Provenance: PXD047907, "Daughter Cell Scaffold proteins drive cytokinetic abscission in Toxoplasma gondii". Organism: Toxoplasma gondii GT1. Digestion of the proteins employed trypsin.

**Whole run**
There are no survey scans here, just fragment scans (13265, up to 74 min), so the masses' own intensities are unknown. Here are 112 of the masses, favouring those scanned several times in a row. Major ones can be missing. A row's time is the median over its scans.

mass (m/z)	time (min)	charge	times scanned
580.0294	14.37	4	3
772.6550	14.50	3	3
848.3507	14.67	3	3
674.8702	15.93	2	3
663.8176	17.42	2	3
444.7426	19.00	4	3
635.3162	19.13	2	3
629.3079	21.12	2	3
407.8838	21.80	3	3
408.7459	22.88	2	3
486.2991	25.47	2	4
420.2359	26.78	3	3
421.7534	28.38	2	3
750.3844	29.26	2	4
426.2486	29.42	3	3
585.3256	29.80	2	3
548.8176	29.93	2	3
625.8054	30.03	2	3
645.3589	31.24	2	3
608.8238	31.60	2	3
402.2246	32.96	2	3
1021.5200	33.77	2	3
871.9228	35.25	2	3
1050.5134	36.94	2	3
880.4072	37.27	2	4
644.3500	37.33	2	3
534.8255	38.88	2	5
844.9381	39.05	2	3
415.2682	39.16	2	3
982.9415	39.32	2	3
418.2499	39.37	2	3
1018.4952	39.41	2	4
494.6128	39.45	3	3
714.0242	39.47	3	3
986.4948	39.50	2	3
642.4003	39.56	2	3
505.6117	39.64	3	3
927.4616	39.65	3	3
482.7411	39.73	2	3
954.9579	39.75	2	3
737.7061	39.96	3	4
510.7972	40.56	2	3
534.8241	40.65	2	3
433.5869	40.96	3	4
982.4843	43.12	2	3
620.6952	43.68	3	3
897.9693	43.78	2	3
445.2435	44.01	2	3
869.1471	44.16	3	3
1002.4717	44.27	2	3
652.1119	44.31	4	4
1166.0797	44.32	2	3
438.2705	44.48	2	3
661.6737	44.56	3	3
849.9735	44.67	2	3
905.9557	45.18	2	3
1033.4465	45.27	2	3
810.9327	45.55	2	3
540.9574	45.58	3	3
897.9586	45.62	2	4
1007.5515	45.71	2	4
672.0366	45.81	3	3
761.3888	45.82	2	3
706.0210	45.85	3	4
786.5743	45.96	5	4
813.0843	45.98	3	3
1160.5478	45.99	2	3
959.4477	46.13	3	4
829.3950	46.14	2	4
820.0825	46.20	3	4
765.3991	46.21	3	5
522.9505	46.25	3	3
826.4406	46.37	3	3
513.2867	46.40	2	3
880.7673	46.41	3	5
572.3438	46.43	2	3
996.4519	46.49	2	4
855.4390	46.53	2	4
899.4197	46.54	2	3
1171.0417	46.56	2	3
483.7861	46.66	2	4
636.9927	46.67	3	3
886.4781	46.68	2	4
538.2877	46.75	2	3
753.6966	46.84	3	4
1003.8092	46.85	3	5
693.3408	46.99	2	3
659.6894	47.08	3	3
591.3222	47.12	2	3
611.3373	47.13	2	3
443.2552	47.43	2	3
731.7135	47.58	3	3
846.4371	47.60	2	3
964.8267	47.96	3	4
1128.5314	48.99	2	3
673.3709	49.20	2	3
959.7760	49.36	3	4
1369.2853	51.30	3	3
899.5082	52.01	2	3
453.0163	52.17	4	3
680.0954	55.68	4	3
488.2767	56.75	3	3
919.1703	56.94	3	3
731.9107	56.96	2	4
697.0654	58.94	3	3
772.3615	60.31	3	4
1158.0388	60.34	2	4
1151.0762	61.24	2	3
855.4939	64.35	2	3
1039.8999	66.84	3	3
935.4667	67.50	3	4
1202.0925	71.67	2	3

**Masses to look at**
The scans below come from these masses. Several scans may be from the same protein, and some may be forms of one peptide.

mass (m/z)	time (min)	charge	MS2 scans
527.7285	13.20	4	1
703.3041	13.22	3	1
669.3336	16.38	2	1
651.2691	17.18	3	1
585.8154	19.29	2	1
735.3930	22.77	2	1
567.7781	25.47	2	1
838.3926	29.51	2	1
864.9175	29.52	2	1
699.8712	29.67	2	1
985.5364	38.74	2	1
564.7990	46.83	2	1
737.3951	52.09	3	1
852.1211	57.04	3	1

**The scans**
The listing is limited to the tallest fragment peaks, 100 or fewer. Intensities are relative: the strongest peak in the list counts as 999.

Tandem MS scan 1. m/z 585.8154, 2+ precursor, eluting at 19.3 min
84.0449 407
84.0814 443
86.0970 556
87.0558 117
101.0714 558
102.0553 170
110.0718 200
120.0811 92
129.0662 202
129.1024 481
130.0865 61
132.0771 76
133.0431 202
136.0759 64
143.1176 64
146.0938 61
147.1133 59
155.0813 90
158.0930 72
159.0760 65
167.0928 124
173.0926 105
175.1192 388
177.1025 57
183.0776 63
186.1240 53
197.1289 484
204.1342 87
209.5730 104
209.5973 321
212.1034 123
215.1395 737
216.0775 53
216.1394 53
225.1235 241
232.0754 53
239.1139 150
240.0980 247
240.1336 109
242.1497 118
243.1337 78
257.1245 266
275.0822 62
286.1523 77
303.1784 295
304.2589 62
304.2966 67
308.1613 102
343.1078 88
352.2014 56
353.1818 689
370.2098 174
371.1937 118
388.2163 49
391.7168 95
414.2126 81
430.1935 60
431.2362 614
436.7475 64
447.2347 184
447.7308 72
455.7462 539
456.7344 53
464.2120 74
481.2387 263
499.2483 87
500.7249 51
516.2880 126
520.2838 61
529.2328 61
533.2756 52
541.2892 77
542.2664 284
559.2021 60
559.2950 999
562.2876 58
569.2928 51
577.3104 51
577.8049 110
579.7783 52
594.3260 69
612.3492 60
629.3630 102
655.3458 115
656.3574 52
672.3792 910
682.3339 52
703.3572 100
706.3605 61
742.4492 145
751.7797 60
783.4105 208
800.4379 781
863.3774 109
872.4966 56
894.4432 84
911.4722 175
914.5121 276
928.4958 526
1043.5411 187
Peptide candidates:
- EIQQLQQQR 0.99
From: Uncharacterized protein (TGGT1_254570, S7VVM5)
Fragment assignments: 175.1192 is y1 | 303.1784 is y2 | 431.2362 is y3 | 559.2950 is y4 | 672.3792 is y5 | 800.4379 is y6 | 928.4958 is y7 | 243.1337 is b2 | 371.1937 is b3 | 499.2483 is b4 | 158.0930 is y1-NH3 | 286.1523 is y2-NH3 | 414.2126 is y3-NH3 | 542.2664 is y4-NH3 | 783.4105 is y6-NH3 | 911.4722 is y7-NH3 | 225.1235 is b2-H2O | 353.1818 is b3-H2O | 481.2387 is b4-H2O | 594.3260 is b5-H2O | 102.0553 is a1 | 215.1395 is a2 | 242.1497 is internal IQ | 257.1245 is internal QQ | 370.2098 is internal IQQ | 84.0449 is imm(E-H2O) | 86.0970 is imm(L/I) | 101.0714 is imm(Q)

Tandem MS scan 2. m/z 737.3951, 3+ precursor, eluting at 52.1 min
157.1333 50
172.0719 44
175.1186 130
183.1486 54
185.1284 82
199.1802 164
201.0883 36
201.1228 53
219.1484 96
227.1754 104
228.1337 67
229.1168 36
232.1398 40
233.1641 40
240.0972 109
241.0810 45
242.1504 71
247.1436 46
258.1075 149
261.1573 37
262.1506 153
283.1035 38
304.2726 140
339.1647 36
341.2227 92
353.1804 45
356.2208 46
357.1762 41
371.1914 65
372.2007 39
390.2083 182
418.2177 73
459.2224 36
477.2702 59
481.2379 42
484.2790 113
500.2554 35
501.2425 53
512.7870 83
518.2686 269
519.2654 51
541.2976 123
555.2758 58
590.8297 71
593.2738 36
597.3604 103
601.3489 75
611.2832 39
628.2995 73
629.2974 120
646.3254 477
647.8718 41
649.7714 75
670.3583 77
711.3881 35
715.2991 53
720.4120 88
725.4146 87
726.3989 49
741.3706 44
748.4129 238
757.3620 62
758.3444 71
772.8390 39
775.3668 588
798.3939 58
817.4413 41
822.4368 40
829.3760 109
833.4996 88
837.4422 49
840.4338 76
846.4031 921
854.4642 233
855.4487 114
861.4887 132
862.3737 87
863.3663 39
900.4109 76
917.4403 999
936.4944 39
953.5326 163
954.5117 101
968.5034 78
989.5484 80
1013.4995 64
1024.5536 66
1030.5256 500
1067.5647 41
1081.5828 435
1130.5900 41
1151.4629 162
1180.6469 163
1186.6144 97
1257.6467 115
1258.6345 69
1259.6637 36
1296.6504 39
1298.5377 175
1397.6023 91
Peptide candidates:
- LIEQLQEVAGVLAAEQQQSR 0.99
From: Uncharacterized protein (TGGT1_254570, S7VVM5)
Fragment assignments: 175.1186 is y1 | 262.1506 is y2 | 390.2083 is y3 | 518.2686 is y4 | 646.3254 is y5 | 775.3668 is y6 | 846.4031 is y7 | 917.4403 is y8 | 459.2224 is y8²⁺ | 1030.5256 is y9 | 1186.6144 is y11 | 1257.6467 is y12 | 227.1754 is b2 | 356.2208 is b3 | 484.2790 is b4 | 597.3604 is b5 | 725.4146 is b6 | 854.4642 is b7 | 953.5326 is b8 | 1024.5536 is b9 | 1081.5828 is b10 | 1180.6469 is b11 | 372.2007 is y3-H2O | 500.2554 is y4-H2O | 501.2425 is y4-NH3 | 629.2974 is y5-NH3 | 757.3620 is y6-H2O | 758.3444 is y6-NH3 | 829.3760 is y7-NH3 | 900.4109 is y8-NH3 | 1013.4995 is y9-NH3 | 670.3583 is y13-NH3²⁺ | 855.4487 is y16-NH3²⁺ | 837.4422 is b7-NH3 | 936.4944 is b8-NH3 | 199.1802 is a2 | 157.1333 is internal LA-CO | 185.1284 is internal LA | 201.0883 is internal AE | 201.1228 is internal EV-CO | 228.1337 is internal VAG | 229.1168 is internal EV | 240.0972 is internal EQ-H2O | 242.1504 is internal QL | 258.1075 is internal EQ | 339.1647 is internal QEV-H2O | 353.1804 is internal IEQ-H2O | 357.1762 is internal QEV | 371.1914 is internal IEQ

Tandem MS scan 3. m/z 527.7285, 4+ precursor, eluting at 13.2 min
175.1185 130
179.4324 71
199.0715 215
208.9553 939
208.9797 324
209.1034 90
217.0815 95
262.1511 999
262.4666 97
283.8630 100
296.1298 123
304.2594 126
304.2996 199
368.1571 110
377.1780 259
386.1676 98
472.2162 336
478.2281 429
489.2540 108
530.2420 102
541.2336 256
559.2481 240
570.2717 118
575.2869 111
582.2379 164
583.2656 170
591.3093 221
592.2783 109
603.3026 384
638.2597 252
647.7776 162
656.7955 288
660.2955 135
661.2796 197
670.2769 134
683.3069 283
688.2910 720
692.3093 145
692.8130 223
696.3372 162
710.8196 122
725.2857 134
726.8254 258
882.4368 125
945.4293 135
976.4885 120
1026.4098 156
Peptide candidates:
- REGESEVSAHTEASC(+57.02)TDSR 0.99
From: Uncharacterized protein (TGGT1_254570, S7VVM5)
Fragment assignments: 175.1185 is y1 | 262.1511 is y2 | 377.1780 is y3 | 478.2281 is y4 | 638.2597 is y5 | 725.2857 is y6 | 1026.4098 is y9 | 582.2379 is y10²⁺ | 661.2796 is y12²⁺ | 710.8196 is y13²⁺ | 472.2162 is b4 | 559.2481 is b5 | 688.2910 is b6 | 945.4293 is b9 | 592.2783 is b11²⁺ | 656.7955 is b12²⁺ | 692.3093 is b13²⁺ | 541.2336 is b5-H2O | 670.2769 is b6-H2O | 583.2656 is b11-H2O²⁺ | 647.7776 is b12-H2O²⁺ | 683.3069 is b13-H2O²⁺ | 726.8254 is b14-H2O²⁺ | 660.2955 is a6 | 199.0715 is internal ES-H2O | 209.1034 is internal AH | 217.0815 is internal ES | 368.1571 is internal HTE | 692.8130 is b13²⁺ iso1

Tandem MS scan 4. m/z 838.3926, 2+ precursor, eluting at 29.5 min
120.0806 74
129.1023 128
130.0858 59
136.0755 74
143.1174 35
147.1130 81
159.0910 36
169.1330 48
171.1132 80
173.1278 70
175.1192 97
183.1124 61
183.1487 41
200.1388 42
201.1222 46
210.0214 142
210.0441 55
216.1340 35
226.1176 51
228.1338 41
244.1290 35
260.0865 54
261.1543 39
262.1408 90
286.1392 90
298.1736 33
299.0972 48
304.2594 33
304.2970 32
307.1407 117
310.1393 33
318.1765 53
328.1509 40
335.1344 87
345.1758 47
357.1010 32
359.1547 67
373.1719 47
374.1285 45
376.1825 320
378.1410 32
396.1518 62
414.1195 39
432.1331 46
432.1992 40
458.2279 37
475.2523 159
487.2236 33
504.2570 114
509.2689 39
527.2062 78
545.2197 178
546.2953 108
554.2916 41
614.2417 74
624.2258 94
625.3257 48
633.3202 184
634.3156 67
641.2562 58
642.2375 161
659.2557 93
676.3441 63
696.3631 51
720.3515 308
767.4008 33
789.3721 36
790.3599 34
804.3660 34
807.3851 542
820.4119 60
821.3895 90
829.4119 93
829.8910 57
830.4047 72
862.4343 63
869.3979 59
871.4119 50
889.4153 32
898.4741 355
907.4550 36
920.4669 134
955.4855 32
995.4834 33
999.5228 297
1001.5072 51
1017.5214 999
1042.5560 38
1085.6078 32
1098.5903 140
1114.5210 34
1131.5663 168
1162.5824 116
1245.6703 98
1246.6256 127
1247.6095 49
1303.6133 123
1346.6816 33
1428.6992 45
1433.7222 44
Peptide candidates:
- LGDSGDNPLSSSAVNDK 0.99
From: Uncharacterized protein (TGGT1_254570, S7VVM5)
Fragment assignments: 147.1130 is y1 | 262.1408 is y2 | 376.1825 is y3 | 475.2523 is y4 | 633.3202 is y6 | 720.3515 is y7 | 807.3851 is y8 | 920.4669 is y9 | 1017.5214 is y10 | 509.2689 is y10²⁺ | 1131.5663 is y11 | 1303.6133 is y13 | 171.1132 is b2 | 286.1392 is b3 | 373.1719 is b4 | 545.2197 is b6 | 659.2557 is b7 | 869.3979 is b9 | 129.1023 is y1-H2O | 130.0858 is y1-NH3 | 244.1290 is y2-H2O | 359.1547 is y3-NH3 | 458.2279 is y4-NH3 | 789.3721 is y8-H2O | 790.3599 is y8-NH3 | 527.2062 is b6-H2O | 641.2562 is b7-H2O | 642.2375 is b7-NH3 | 143.1174 is a2 | 345.1758 is a4 | 173.1278 is internal LS-CO | 183.1124 is internal LS-H2O | 201.1222 is internal LS | 260.0865 is internal GDS | 298.1736 is internal PLS | 374.1285 is internal SGDN

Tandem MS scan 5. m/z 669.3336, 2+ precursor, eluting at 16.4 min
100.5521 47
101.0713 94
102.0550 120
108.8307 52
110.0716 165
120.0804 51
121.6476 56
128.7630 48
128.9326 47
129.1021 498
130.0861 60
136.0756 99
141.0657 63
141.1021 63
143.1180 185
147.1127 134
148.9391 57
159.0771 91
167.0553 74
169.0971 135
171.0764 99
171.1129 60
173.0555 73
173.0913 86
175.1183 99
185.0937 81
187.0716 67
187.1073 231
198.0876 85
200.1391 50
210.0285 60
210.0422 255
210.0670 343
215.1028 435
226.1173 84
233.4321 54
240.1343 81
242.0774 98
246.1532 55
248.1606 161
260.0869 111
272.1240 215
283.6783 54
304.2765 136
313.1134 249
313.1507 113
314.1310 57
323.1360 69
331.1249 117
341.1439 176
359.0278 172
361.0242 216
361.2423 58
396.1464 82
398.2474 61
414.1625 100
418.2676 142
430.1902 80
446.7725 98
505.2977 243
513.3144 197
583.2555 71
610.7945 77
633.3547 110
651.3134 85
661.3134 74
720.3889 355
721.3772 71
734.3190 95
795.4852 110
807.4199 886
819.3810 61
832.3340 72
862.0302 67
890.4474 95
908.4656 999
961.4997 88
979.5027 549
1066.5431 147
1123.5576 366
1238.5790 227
Peptide candidates:
- VDGSATSSQSGLTK 0.99
From: Uncharacterized protein (TGGT1_254570, S7VVM5)
Fragment assignments: 147.1127 is y1 | 248.1606 is y2 | 361.2423 is y3 | 418.2676 is y4 | 505.2977 is y5 | 633.3547 is y6 | 720.3889 is y7 | 807.4199 is y8 | 908.4656 is y9 | 979.5027 is y10 | 1066.5431 is y11 | 1123.5576 is y12 | 1238.5790 is y13 | 215.1028 is b2 | 272.1240 is b3 | 430.1902 is b5 | 129.1021 is y1-H2O | 130.0861 is y1-NH3 | 890.4474 is y9-H2O | 961.4997 is y10-H2O | 610.7945 is y13-H2O²⁺ | 341.1439 is b4-H2O | 187.1073 is a2 | 141.0657 is internal SA-H2O | 143.1180 is internal GL-CO | 159.0771 is internal SA | 171.1129 is internal GL | 173.0555 is internal DG | 173.0913 is internal AT | 242.0774 is internal DGS-H2O | 260.0869 is internal DGS | 331.1249 is internal DGSA | 101.0713 is imm(Q)

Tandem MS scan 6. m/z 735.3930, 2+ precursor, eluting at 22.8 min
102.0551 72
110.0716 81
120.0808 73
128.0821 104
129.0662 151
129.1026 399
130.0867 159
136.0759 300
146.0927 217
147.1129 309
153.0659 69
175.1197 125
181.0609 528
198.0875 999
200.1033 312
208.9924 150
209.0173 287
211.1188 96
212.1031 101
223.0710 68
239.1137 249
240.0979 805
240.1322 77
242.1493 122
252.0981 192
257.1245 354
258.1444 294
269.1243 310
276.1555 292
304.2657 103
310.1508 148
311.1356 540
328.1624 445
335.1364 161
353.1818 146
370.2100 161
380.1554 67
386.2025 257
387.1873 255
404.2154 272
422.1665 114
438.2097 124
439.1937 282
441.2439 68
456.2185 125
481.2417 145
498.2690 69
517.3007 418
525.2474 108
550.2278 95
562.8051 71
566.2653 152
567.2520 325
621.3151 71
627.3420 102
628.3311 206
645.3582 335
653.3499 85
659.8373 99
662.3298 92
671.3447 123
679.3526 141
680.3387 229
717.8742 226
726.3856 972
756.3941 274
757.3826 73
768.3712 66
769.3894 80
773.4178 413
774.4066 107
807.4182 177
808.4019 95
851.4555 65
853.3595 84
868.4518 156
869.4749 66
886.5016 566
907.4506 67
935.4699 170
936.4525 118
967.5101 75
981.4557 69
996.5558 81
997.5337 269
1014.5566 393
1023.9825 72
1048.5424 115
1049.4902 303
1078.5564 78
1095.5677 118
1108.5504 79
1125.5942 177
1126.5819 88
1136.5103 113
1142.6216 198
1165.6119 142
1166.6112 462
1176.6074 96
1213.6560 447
Peptide candidates:
- QQAQQLQQLQEK 0.99
From: Uncharacterized protein (TGGT1_254570, S7VVM5)
Fragment assignments: 147.1129 is y1 | 276.1555 is y2 | 404.2154 is y3 | 517.3007 is y4 | 645.3582 is y5 | 773.4178 is y6 | 886.5016 is y7 | 1014.5566 is y8 | 1142.6216 is y9 | 1213.6560 is y10 | 257.1245 is b2 | 328.1624 is b3 | 456.2185 is b4 | 129.1026 is y1-H2O | 130.0867 is y1-NH3 | 258.1444 is y2-H2O | 386.2025 is y3-H2O | 387.1873 is y3-NH3 | 627.3420 is y5-H2O | 628.3311 is y5-NH3 | 756.3941 is y6-NH3 | 869.4749 is y7-NH3 | 996.5558 is y8-H2O | 997.5337 is y8-NH3 | 1125.5942 is y9-NH3 | 562.8051 is y9-H2O²⁺ | 239.1137 is b2-H2O | 240.0979 is b2-NH3 | 310.1508 is b3-H2O | 311.1356 is b3-NH3 | 438.2097 is b4-H2O | 439.1937 is b4-NH3 | 566.2653 is b5-H2O | 567.2520 is b5-NH3 | 679.3526 is b6-H2O | 680.3387 is b6-NH3 | 807.4182 is b7-H2O | 808.4019 is b7-NH3 | 935.4699 is b8-H2O | 936.4525 is b8-NH3 | 1048.5424 is b9-H2O | 1176.6074 is b10-H2O | 726.3856 is precursor-H2O²⁺ | 200.1033 is internal QA | 242.1493 is internal QL | 370.2100 is internal QQL | 441.2439 is internal AQQL | 498.2690 is internal QQLQ | 102.0551 is imm(E)

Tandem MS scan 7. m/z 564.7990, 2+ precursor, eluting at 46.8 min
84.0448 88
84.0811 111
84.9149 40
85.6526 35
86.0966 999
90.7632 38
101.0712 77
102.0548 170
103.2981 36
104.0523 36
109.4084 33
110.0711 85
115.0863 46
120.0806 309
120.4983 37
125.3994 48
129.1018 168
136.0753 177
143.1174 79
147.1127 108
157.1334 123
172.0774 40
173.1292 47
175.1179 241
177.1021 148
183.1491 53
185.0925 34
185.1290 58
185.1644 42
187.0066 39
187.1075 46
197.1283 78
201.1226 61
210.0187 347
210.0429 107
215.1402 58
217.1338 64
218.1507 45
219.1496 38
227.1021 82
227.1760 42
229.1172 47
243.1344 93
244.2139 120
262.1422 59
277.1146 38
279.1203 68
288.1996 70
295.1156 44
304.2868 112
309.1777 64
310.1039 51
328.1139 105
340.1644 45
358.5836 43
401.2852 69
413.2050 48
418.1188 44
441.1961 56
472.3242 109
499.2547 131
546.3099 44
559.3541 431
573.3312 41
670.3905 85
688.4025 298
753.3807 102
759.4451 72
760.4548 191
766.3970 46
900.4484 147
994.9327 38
Peptide candidates:
- (-17.03)-QSELESALLR 0.99
From: Uncharacterized protein (TGGT1_254570, S7VVM5)
Fragment assignments: 175.1179 is y1 | 288.1996 is y2 | 401.2852 is y3 | 472.3242 is y4 | 559.3541 is y5 | 688.4025 is y6 | 328.1139 is b3 | 441.1961 is b4 | 670.3905 is y6-H2O | 310.1039 is b3-H2O | 84.0448 is a1 | 86.0966 is imm(L/I) | 101.0712 is imm(Q) | 102.0548 is imm(E)

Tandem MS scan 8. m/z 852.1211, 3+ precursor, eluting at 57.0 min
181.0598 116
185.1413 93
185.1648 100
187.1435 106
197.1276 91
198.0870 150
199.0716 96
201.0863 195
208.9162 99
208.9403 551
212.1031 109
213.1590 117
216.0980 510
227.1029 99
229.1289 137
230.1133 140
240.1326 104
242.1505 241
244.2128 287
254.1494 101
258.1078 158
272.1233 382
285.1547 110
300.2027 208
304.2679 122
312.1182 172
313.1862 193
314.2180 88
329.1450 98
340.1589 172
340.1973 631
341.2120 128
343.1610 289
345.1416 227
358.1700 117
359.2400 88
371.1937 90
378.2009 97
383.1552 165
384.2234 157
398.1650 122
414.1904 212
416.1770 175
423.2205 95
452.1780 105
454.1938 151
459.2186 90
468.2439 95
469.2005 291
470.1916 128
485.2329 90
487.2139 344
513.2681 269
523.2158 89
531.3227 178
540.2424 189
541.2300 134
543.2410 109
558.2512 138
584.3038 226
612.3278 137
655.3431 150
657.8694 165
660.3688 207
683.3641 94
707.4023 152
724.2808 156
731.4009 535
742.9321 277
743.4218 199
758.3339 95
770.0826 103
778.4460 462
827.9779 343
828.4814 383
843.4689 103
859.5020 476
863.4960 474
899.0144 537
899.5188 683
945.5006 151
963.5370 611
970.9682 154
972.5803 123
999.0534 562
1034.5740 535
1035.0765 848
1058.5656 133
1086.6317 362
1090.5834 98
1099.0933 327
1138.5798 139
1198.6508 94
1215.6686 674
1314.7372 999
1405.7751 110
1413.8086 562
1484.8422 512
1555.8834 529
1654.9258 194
Peptide candidates:
- AASQEAAEAAVAAVVENLKAETAALR 0.99
From: Uncharacterized protein (TGGT1_254570, S7VVM5)
Fragment assignments: 359.2400 is y3 | 531.3227 is y5 | 660.3688 is y6 | 731.4009 is y7 | 859.5020 is y8 | 972.5803 is y9 | 1086.6317 is y10 | 1215.6686 is y11 | 1314.7372 is y12 | 657.8694 is y12²⁺ | 1413.8086 is y13 | 707.4023 is y13²⁺ | 1484.8422 is y14 | 742.9321 is y14²⁺ | 1555.8834 is y15 | 778.4460 is y15²⁺ | 1654.9258 is y16 | 827.9779 is y16²⁺ | 863.4960 is y17²⁺ | 899.0144 is y18²⁺ | 963.5370 is y19²⁺ | 999.0534 is y20²⁺ | 1034.5740 is y21²⁺ | 1099.0933 is y22²⁺ | 230.1133 is b3 | 358.1700 is b4 | 487.2139 is b5 | 558.2512 is b6 | 758.3339 is b8 | 1198.6508 is y11-NH3 | 1090.5834 is y22-NH3²⁺ | 212.1031 is b3-H2O | 340.1589 is b4-H2O | 469.2005 is b5-H2O | 470.1916 is b5-NH3 | 540.2424 is b6-H2O | 541.2300 is b6-NH3 | 459.2186 is a5 | 198.0870 is internal SQ-H2O | 201.0863 is internal EA | 216.0980 is internal SQ | 242.1505 is internal AAV | 258.1078 is internal QE | 272.1233 is internal EAA | 313.1862 is internal AAVA | 329.1450 is internal QEA | 343.1610 is internal VEN | 345.1416 is internal SQE | 371.1937 is internal EAAV | 416.1770 is internal ASQE | 828.4814 is y16²⁺ iso1 | 899.5188 is y18²⁺ iso1 | 1035.0765 is y21²⁺ iso1

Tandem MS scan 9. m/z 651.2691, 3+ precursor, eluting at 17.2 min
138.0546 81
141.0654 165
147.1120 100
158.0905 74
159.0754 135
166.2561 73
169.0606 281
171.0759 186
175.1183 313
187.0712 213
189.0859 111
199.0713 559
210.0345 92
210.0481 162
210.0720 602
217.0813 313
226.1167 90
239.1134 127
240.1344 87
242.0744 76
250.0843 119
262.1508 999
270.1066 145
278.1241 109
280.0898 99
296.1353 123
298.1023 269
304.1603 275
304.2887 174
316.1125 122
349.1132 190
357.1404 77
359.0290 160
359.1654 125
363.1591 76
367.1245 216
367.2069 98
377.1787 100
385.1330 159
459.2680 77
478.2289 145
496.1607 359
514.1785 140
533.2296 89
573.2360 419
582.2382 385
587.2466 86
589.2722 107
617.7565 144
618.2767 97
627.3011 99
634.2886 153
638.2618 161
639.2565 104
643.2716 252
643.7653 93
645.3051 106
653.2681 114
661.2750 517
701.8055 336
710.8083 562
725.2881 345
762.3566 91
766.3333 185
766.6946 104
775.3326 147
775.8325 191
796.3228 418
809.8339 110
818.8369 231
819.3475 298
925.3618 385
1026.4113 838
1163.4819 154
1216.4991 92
Compared with scan 3, this peptide measures about 156.10 Da lighter. Shared peaks include that scan's y3, y4, y5, y6, y9, y10²⁺, y12²⁺ and y13²⁺. Shifted by that mass: scan 3's b4 to 316.1125 (b3 here).
Peptide candidates:
- EGESEVSAHTEASC(+57.02)TDSR 0.99
From: Uncharacterized protein (TGGT1_254570, S7VVM5)
Fragment assignments: 175.1183 is y1 | 262.1508 is y2 | 377.1787 is y3 | 478.2289 is y4 | 638.2618 is y5 | 725.2881 is y6 | 796.3228 is y7 | 925.3618 is y8 | 1026.4113 is y9 | 1163.4819 is y10 | 582.2382 is y10²⁺ | 617.7565 is y11²⁺ | 661.2750 is y12²⁺ | 710.8083 is y13²⁺ | 775.3326 is y14²⁺ | 818.8369 is y15²⁺ | 187.0712 is b2 | 316.1125 is b3 | 158.0905 is y1-NH3 | 359.1654 is y3-H2O | 573.2360 is y10-H2O²⁺ | 1216.4991 is y11-H2O | 701.8055 is y13-H2O²⁺ | 766.3333 is y14-H2O²⁺ | 809.8339 is y15-H2O²⁺ | 169.0606 is b2-H2O | 298.1023 is b3-H2O | 385.1330 is b4-H2O | 514.1785 is b5-H2O | 159.0754 is a2 | 189.0859 is internal ES-CO | 199.0713 is internal ES-H2O | 217.0813 is internal ES | 239.1134 is internal HT | 278.1241 is internal SAH-H2O | 296.1353 is internal SAH | 775.8325 is y14²⁺ iso1

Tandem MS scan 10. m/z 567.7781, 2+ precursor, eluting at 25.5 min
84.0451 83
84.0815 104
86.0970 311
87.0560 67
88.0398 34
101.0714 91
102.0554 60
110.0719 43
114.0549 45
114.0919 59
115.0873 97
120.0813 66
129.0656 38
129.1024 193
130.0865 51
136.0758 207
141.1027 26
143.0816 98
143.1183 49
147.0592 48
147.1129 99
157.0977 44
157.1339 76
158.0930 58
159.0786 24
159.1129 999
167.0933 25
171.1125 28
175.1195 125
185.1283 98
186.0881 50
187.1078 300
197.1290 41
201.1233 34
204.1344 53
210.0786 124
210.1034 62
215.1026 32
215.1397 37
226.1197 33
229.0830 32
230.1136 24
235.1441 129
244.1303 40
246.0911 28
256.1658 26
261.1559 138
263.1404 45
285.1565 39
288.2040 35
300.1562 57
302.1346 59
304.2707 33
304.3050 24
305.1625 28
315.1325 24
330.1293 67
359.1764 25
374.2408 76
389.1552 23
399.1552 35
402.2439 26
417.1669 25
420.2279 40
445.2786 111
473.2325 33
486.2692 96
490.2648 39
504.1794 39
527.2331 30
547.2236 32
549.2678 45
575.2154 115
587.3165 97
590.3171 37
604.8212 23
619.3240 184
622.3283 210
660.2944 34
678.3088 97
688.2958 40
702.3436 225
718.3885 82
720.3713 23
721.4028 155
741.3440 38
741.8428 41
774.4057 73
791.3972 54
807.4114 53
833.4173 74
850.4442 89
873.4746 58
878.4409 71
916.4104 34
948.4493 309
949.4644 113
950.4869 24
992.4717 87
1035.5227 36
Peptide candidates:
- AAGGSLEEC(+57.02)LK 0.90
From: Uncharacterized protein (TGGT1_254570, S7VVM5)
Fragment assignments: 147.1129 is y1 | 420.2279 is y3 | 549.2678 is y4 | 678.3088 is y5 | 791.3972 is y6 | 992.4717 is y9 | 143.0816 is b2 | 129.1024 is y1-H2O | 130.0865 is y1-NH3 | 115.0873 is a2 | 84.0451 is imm(E-H2O) | 84.0815 is imm(K-NH3) | 86.0970 is imm(L/I) | 102.0554 is imm(E)

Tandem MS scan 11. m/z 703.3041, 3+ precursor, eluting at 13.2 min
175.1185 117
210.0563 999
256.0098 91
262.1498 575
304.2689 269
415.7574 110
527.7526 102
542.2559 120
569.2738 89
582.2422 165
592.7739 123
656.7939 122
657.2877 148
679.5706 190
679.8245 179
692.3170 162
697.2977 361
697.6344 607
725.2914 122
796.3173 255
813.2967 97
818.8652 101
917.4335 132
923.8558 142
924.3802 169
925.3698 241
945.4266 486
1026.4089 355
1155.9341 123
The same neutral mass as scan 3, in a different charge state and at about the same time. The peaks in common include scan 3's b9, b12²⁺, b13²⁺, y1, y2, y6, y9 and y10²⁺.
Peptide candidates:
- REGESEVSAHTEASC(+57.02)TDSR 0.90
From: Uncharacterized protein (TGGT1_254570, S7VVM5)
Fragment assignments: 175.1185 is y1 | 262.1498 is y2 | 725.2914 is y6 | 796.3173 is y7 | 925.3698 is y8 | 1026.4089 is y9 | 582.2422 is y10²⁺ | 945.4266 is b9 | 656.7939 is b12²⁺ | 692.3170 is b13²⁺ | 917.4335 is a9 | 697.2977 is precursor-H2O³⁺ | 697.6344 is precursor-NH3³⁺

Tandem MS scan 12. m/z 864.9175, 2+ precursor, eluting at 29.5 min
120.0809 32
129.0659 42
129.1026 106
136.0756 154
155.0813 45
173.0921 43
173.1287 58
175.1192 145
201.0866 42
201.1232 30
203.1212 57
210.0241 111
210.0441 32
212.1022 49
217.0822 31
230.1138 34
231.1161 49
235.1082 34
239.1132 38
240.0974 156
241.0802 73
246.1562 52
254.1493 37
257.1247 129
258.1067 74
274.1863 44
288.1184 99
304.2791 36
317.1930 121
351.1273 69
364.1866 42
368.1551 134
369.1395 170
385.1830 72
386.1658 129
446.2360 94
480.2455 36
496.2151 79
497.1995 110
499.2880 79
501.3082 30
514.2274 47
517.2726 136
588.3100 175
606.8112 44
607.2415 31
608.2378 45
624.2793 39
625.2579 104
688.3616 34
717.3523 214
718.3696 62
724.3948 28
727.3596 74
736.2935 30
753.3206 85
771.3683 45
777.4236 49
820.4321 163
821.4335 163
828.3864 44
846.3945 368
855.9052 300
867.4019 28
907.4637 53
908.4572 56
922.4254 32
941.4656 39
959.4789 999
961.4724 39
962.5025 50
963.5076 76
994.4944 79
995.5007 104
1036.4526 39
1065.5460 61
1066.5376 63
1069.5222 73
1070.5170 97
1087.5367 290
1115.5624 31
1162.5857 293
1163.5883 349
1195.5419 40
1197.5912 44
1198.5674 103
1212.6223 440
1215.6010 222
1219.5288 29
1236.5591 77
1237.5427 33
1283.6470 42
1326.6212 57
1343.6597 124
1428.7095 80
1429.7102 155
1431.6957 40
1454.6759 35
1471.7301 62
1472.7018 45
Peptide candidates:
- QEQQQQLEEAAEAAR 0.99
From: Uncharacterized protein (TGGT1_254570, S7VVM5)
Fragment assignments: 175.1192 is y1 | 246.1562 is y2 | 317.1930 is y3 | 446.2360 is y4 | 517.2726 is y5 | 588.3100 is y6 | 717.3523 is y7 | 846.3945 is y8 | 959.4789 is y9 | 480.2455 is y9²⁺ | 1087.5367 is y10 | 1215.6010 is y11 | 1343.6597 is y12 | 258.1067 is b2 | 386.1658 is b3 | 514.2274 is b4 | 828.3864 is y8-H2O | 941.4656 is y9-H2O | 1069.5222 is y10-H2O | 1070.5170 is y10-NH3 | 1197.5912 is y11-H2O | 1198.5674 is y11-NH3 | 1326.6212 is y12-NH3 | 1454.6759 is y13-NH3 | 727.3596 is y13-H2O²⁺ | 240.0974 is b2-H2O | 241.0802 is b2-NH3 | 368.1551 is b3-H2O | 369.1395 is b3-NH3 | 496.2151 is b4-H2O | 497.1995 is b4-NH3 | 624.2793 is b5-H2O | 625.2579 is b5-NH3 | 753.3206 is b6-NH3 | 230.1138 is a2 | 855.9052 is precursor-H2O²⁺ | 173.0921 is internal EA-CO | 201.0866 is internal EA | 257.1247 is internal QQ | 385.1830 is internal QQQ

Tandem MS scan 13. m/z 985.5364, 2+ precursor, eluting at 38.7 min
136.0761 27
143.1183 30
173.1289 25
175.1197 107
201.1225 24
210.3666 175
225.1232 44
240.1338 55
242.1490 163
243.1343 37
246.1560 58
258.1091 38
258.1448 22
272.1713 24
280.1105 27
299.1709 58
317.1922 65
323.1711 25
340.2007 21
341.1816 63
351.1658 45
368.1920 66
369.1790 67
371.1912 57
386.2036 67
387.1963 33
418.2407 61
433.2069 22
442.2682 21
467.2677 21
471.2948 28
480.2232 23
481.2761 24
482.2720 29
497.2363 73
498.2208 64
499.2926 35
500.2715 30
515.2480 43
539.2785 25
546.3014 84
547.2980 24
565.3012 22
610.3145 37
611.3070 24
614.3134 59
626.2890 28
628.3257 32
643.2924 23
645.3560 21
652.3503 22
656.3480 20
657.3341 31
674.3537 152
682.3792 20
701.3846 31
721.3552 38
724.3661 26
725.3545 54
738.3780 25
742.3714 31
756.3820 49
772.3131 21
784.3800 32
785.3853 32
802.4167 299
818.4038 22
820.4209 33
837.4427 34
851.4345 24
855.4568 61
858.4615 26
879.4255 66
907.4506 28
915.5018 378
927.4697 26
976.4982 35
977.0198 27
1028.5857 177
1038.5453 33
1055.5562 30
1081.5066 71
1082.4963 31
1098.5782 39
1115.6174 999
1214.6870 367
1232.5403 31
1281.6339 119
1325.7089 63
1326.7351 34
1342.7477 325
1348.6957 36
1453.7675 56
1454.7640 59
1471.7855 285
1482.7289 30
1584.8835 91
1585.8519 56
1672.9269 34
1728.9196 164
Peptide candidates:
- LQGSLEQVSLLQQQTAAR 0.99
From: Uncharacterized protein (TGGT1_254570, S7VVM5)
Fragment assignments: 175.1197 is y1 | 246.1560 is y2 | 317.1922 is y3 | 418.2407 is y4 | 546.3014 is y5 | 674.3537 is y6 | 802.4167 is y7 | 915.5018 is y8 | 1028.5857 is y9 | 1115.6174 is y10 | 1214.6870 is y11 | 1342.7477 is y12 | 1471.7855 is y13 | 1584.8835 is y14 | 1728.9196 is y16 | 242.1490 is b2 | 299.1709 is b3 | 386.2036 is b4 | 499.2926 is b5 | 628.3257 is b6 | 756.3820 is b7 | 855.4568 is b8 | 656.3480 is y6-H2O | 657.3341 is y6-NH3 | 785.3853 is y7-NH3 | 1098.5782 is y10-NH3 | 1325.7089 is y12-NH3 | 1453.7675 is y13-H2O | 1454.7640 is y13-NH3 | 225.1232 is b2-NH3 | 368.1920 is b4-H2O | 369.1790 is b4-NH3 | 481.2761 is b5-H2O | 610.3145 is b6-H2O | 611.3070 is b6-NH3 | 738.3780 is b7-H2O | 837.4427 is b8-H2O | 1038.5453 is b10-NH3 | 471.2948 is a5 | 977.0198 is precursor-NH3²⁺ | 173.1289 is internal SL-CO | 201.1225 is internal SL | 240.1338 is internal GSL-H2O | 243.1343 is internal LE | 258.1091 is internal EQ | 258.1448 is internal GSL | 371.1912 is internal LEQ | 442.2682 is internal SLLQ

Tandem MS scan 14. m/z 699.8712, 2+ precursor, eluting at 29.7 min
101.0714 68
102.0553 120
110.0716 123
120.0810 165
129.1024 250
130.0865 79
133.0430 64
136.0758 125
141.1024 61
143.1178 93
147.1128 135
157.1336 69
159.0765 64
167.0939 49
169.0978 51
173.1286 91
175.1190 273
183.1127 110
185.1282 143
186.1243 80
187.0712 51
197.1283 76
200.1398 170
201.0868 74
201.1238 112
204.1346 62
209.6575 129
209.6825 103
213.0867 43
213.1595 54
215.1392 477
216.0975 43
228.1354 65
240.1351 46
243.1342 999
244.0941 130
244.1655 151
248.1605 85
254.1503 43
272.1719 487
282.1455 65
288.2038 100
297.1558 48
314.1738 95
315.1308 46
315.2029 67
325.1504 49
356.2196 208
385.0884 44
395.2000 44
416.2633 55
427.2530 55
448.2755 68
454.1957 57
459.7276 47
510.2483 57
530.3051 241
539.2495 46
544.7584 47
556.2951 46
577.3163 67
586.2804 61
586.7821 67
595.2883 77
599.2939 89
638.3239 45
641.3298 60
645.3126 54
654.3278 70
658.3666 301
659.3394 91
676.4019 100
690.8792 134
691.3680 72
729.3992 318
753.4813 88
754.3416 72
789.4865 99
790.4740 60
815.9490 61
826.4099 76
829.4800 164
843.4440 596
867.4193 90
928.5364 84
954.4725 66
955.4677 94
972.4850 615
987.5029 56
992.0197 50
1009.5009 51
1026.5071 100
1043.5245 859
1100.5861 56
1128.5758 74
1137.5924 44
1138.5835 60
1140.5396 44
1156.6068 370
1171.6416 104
Peptide candidates:
- LEIAENAQNQLR 0.99
From: Uncharacterized protein (TGGT1_254570, S7VVM5)
Fragment assignments: 175.1190 is y1 | 288.2038 is y2 | 416.2633 is y3 | 530.3051 is y4 | 658.3666 is y5 | 729.3992 is y6 | 843.4440 is y7 | 972.4850 is y8 | 1043.5245 is y9 | 1156.6068 is y10 | 243.1342 is b2 | 356.2196 is b3 | 427.2530 is b4 | 556.2951 is b5 | 641.3298 is y5-NH3 | 826.4099 is y7-NH3 | 954.4725 is y8-H2O | 955.4677 is y8-NH3 | 1026.5071 is y9-NH3 | 215.1392 is a2 | 157.1336 is internal IA-CO | 185.1282 is internal IA | 201.0868 is internal AE | 216.0975 is internal EN-CO | 244.0941 is internal EN | 314.1738 is internal EIA | 315.1308 is internal AEN | 101.0714 is imm(Q) | 102.0553 is imm(E)

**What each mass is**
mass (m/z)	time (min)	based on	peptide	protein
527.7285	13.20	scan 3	REGESEVSAHTEASC(+57.02)TDSR	Uncharacterized protein (S7VVM5)
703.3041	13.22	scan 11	REGESEVSAHTEASC(+57.02)TDSR	Uncharacterized protein (S7VVM5)
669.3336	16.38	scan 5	VDGSATSSQSGLTK	Uncharacterized protein (S7VVM5)
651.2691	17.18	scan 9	EGESEVSAHTEASC(+57.02)TDSR	Uncharacterized protein (S7VVM5)
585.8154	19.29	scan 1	EIQQLQQQR	Uncharacterized protein (S7VVM5)
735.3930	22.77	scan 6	QQAQQLQQLQEK	Uncharacterized protein (S7VVM5)
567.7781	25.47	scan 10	AAGGSLEEC(+57.02)LK	Uncharacterized protein (S7VVM5)
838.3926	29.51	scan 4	LGDSGDNPLSSSAVNDK	Uncharacterized protein (S7VVM5)
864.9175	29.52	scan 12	QEQQQQLEEAAEAAR	Uncharacterized protein (S7VVM5)
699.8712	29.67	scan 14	LEIAENAQNQLR	Uncharacterized protein (S7VVM5)
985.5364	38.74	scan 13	LQGSLEQVSLLQQQTAAR	Uncharacterized protein (S7VVM5)
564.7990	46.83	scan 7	(-17.03)-QSELESALLR	Uncharacterized protein (S7VVM5)
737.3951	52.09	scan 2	LIEQLQEVAGVLAAEQQQSR	Uncharacterized protein (S7VVM5)
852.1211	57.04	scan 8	AASQEAAEAAVAAVVENLKAETAALR	Uncharacterized protein (S7VVM5)

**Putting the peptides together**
- Scans 1, 2, 3, 4, 5, 6, 7, 8, 9, 10, 11, 12, 13 and 14: 13 peptides of Uncharacterized protein (TGGT1_254570, S7VVM5). These scans cover residues 213-224, 232-246, 364-377, 408-424, 732-751, 781-798, 978-996, 1003-1013, 1114-1139, 1457-1466, 1473-1484 and 1599-1607 of its 1997 residues.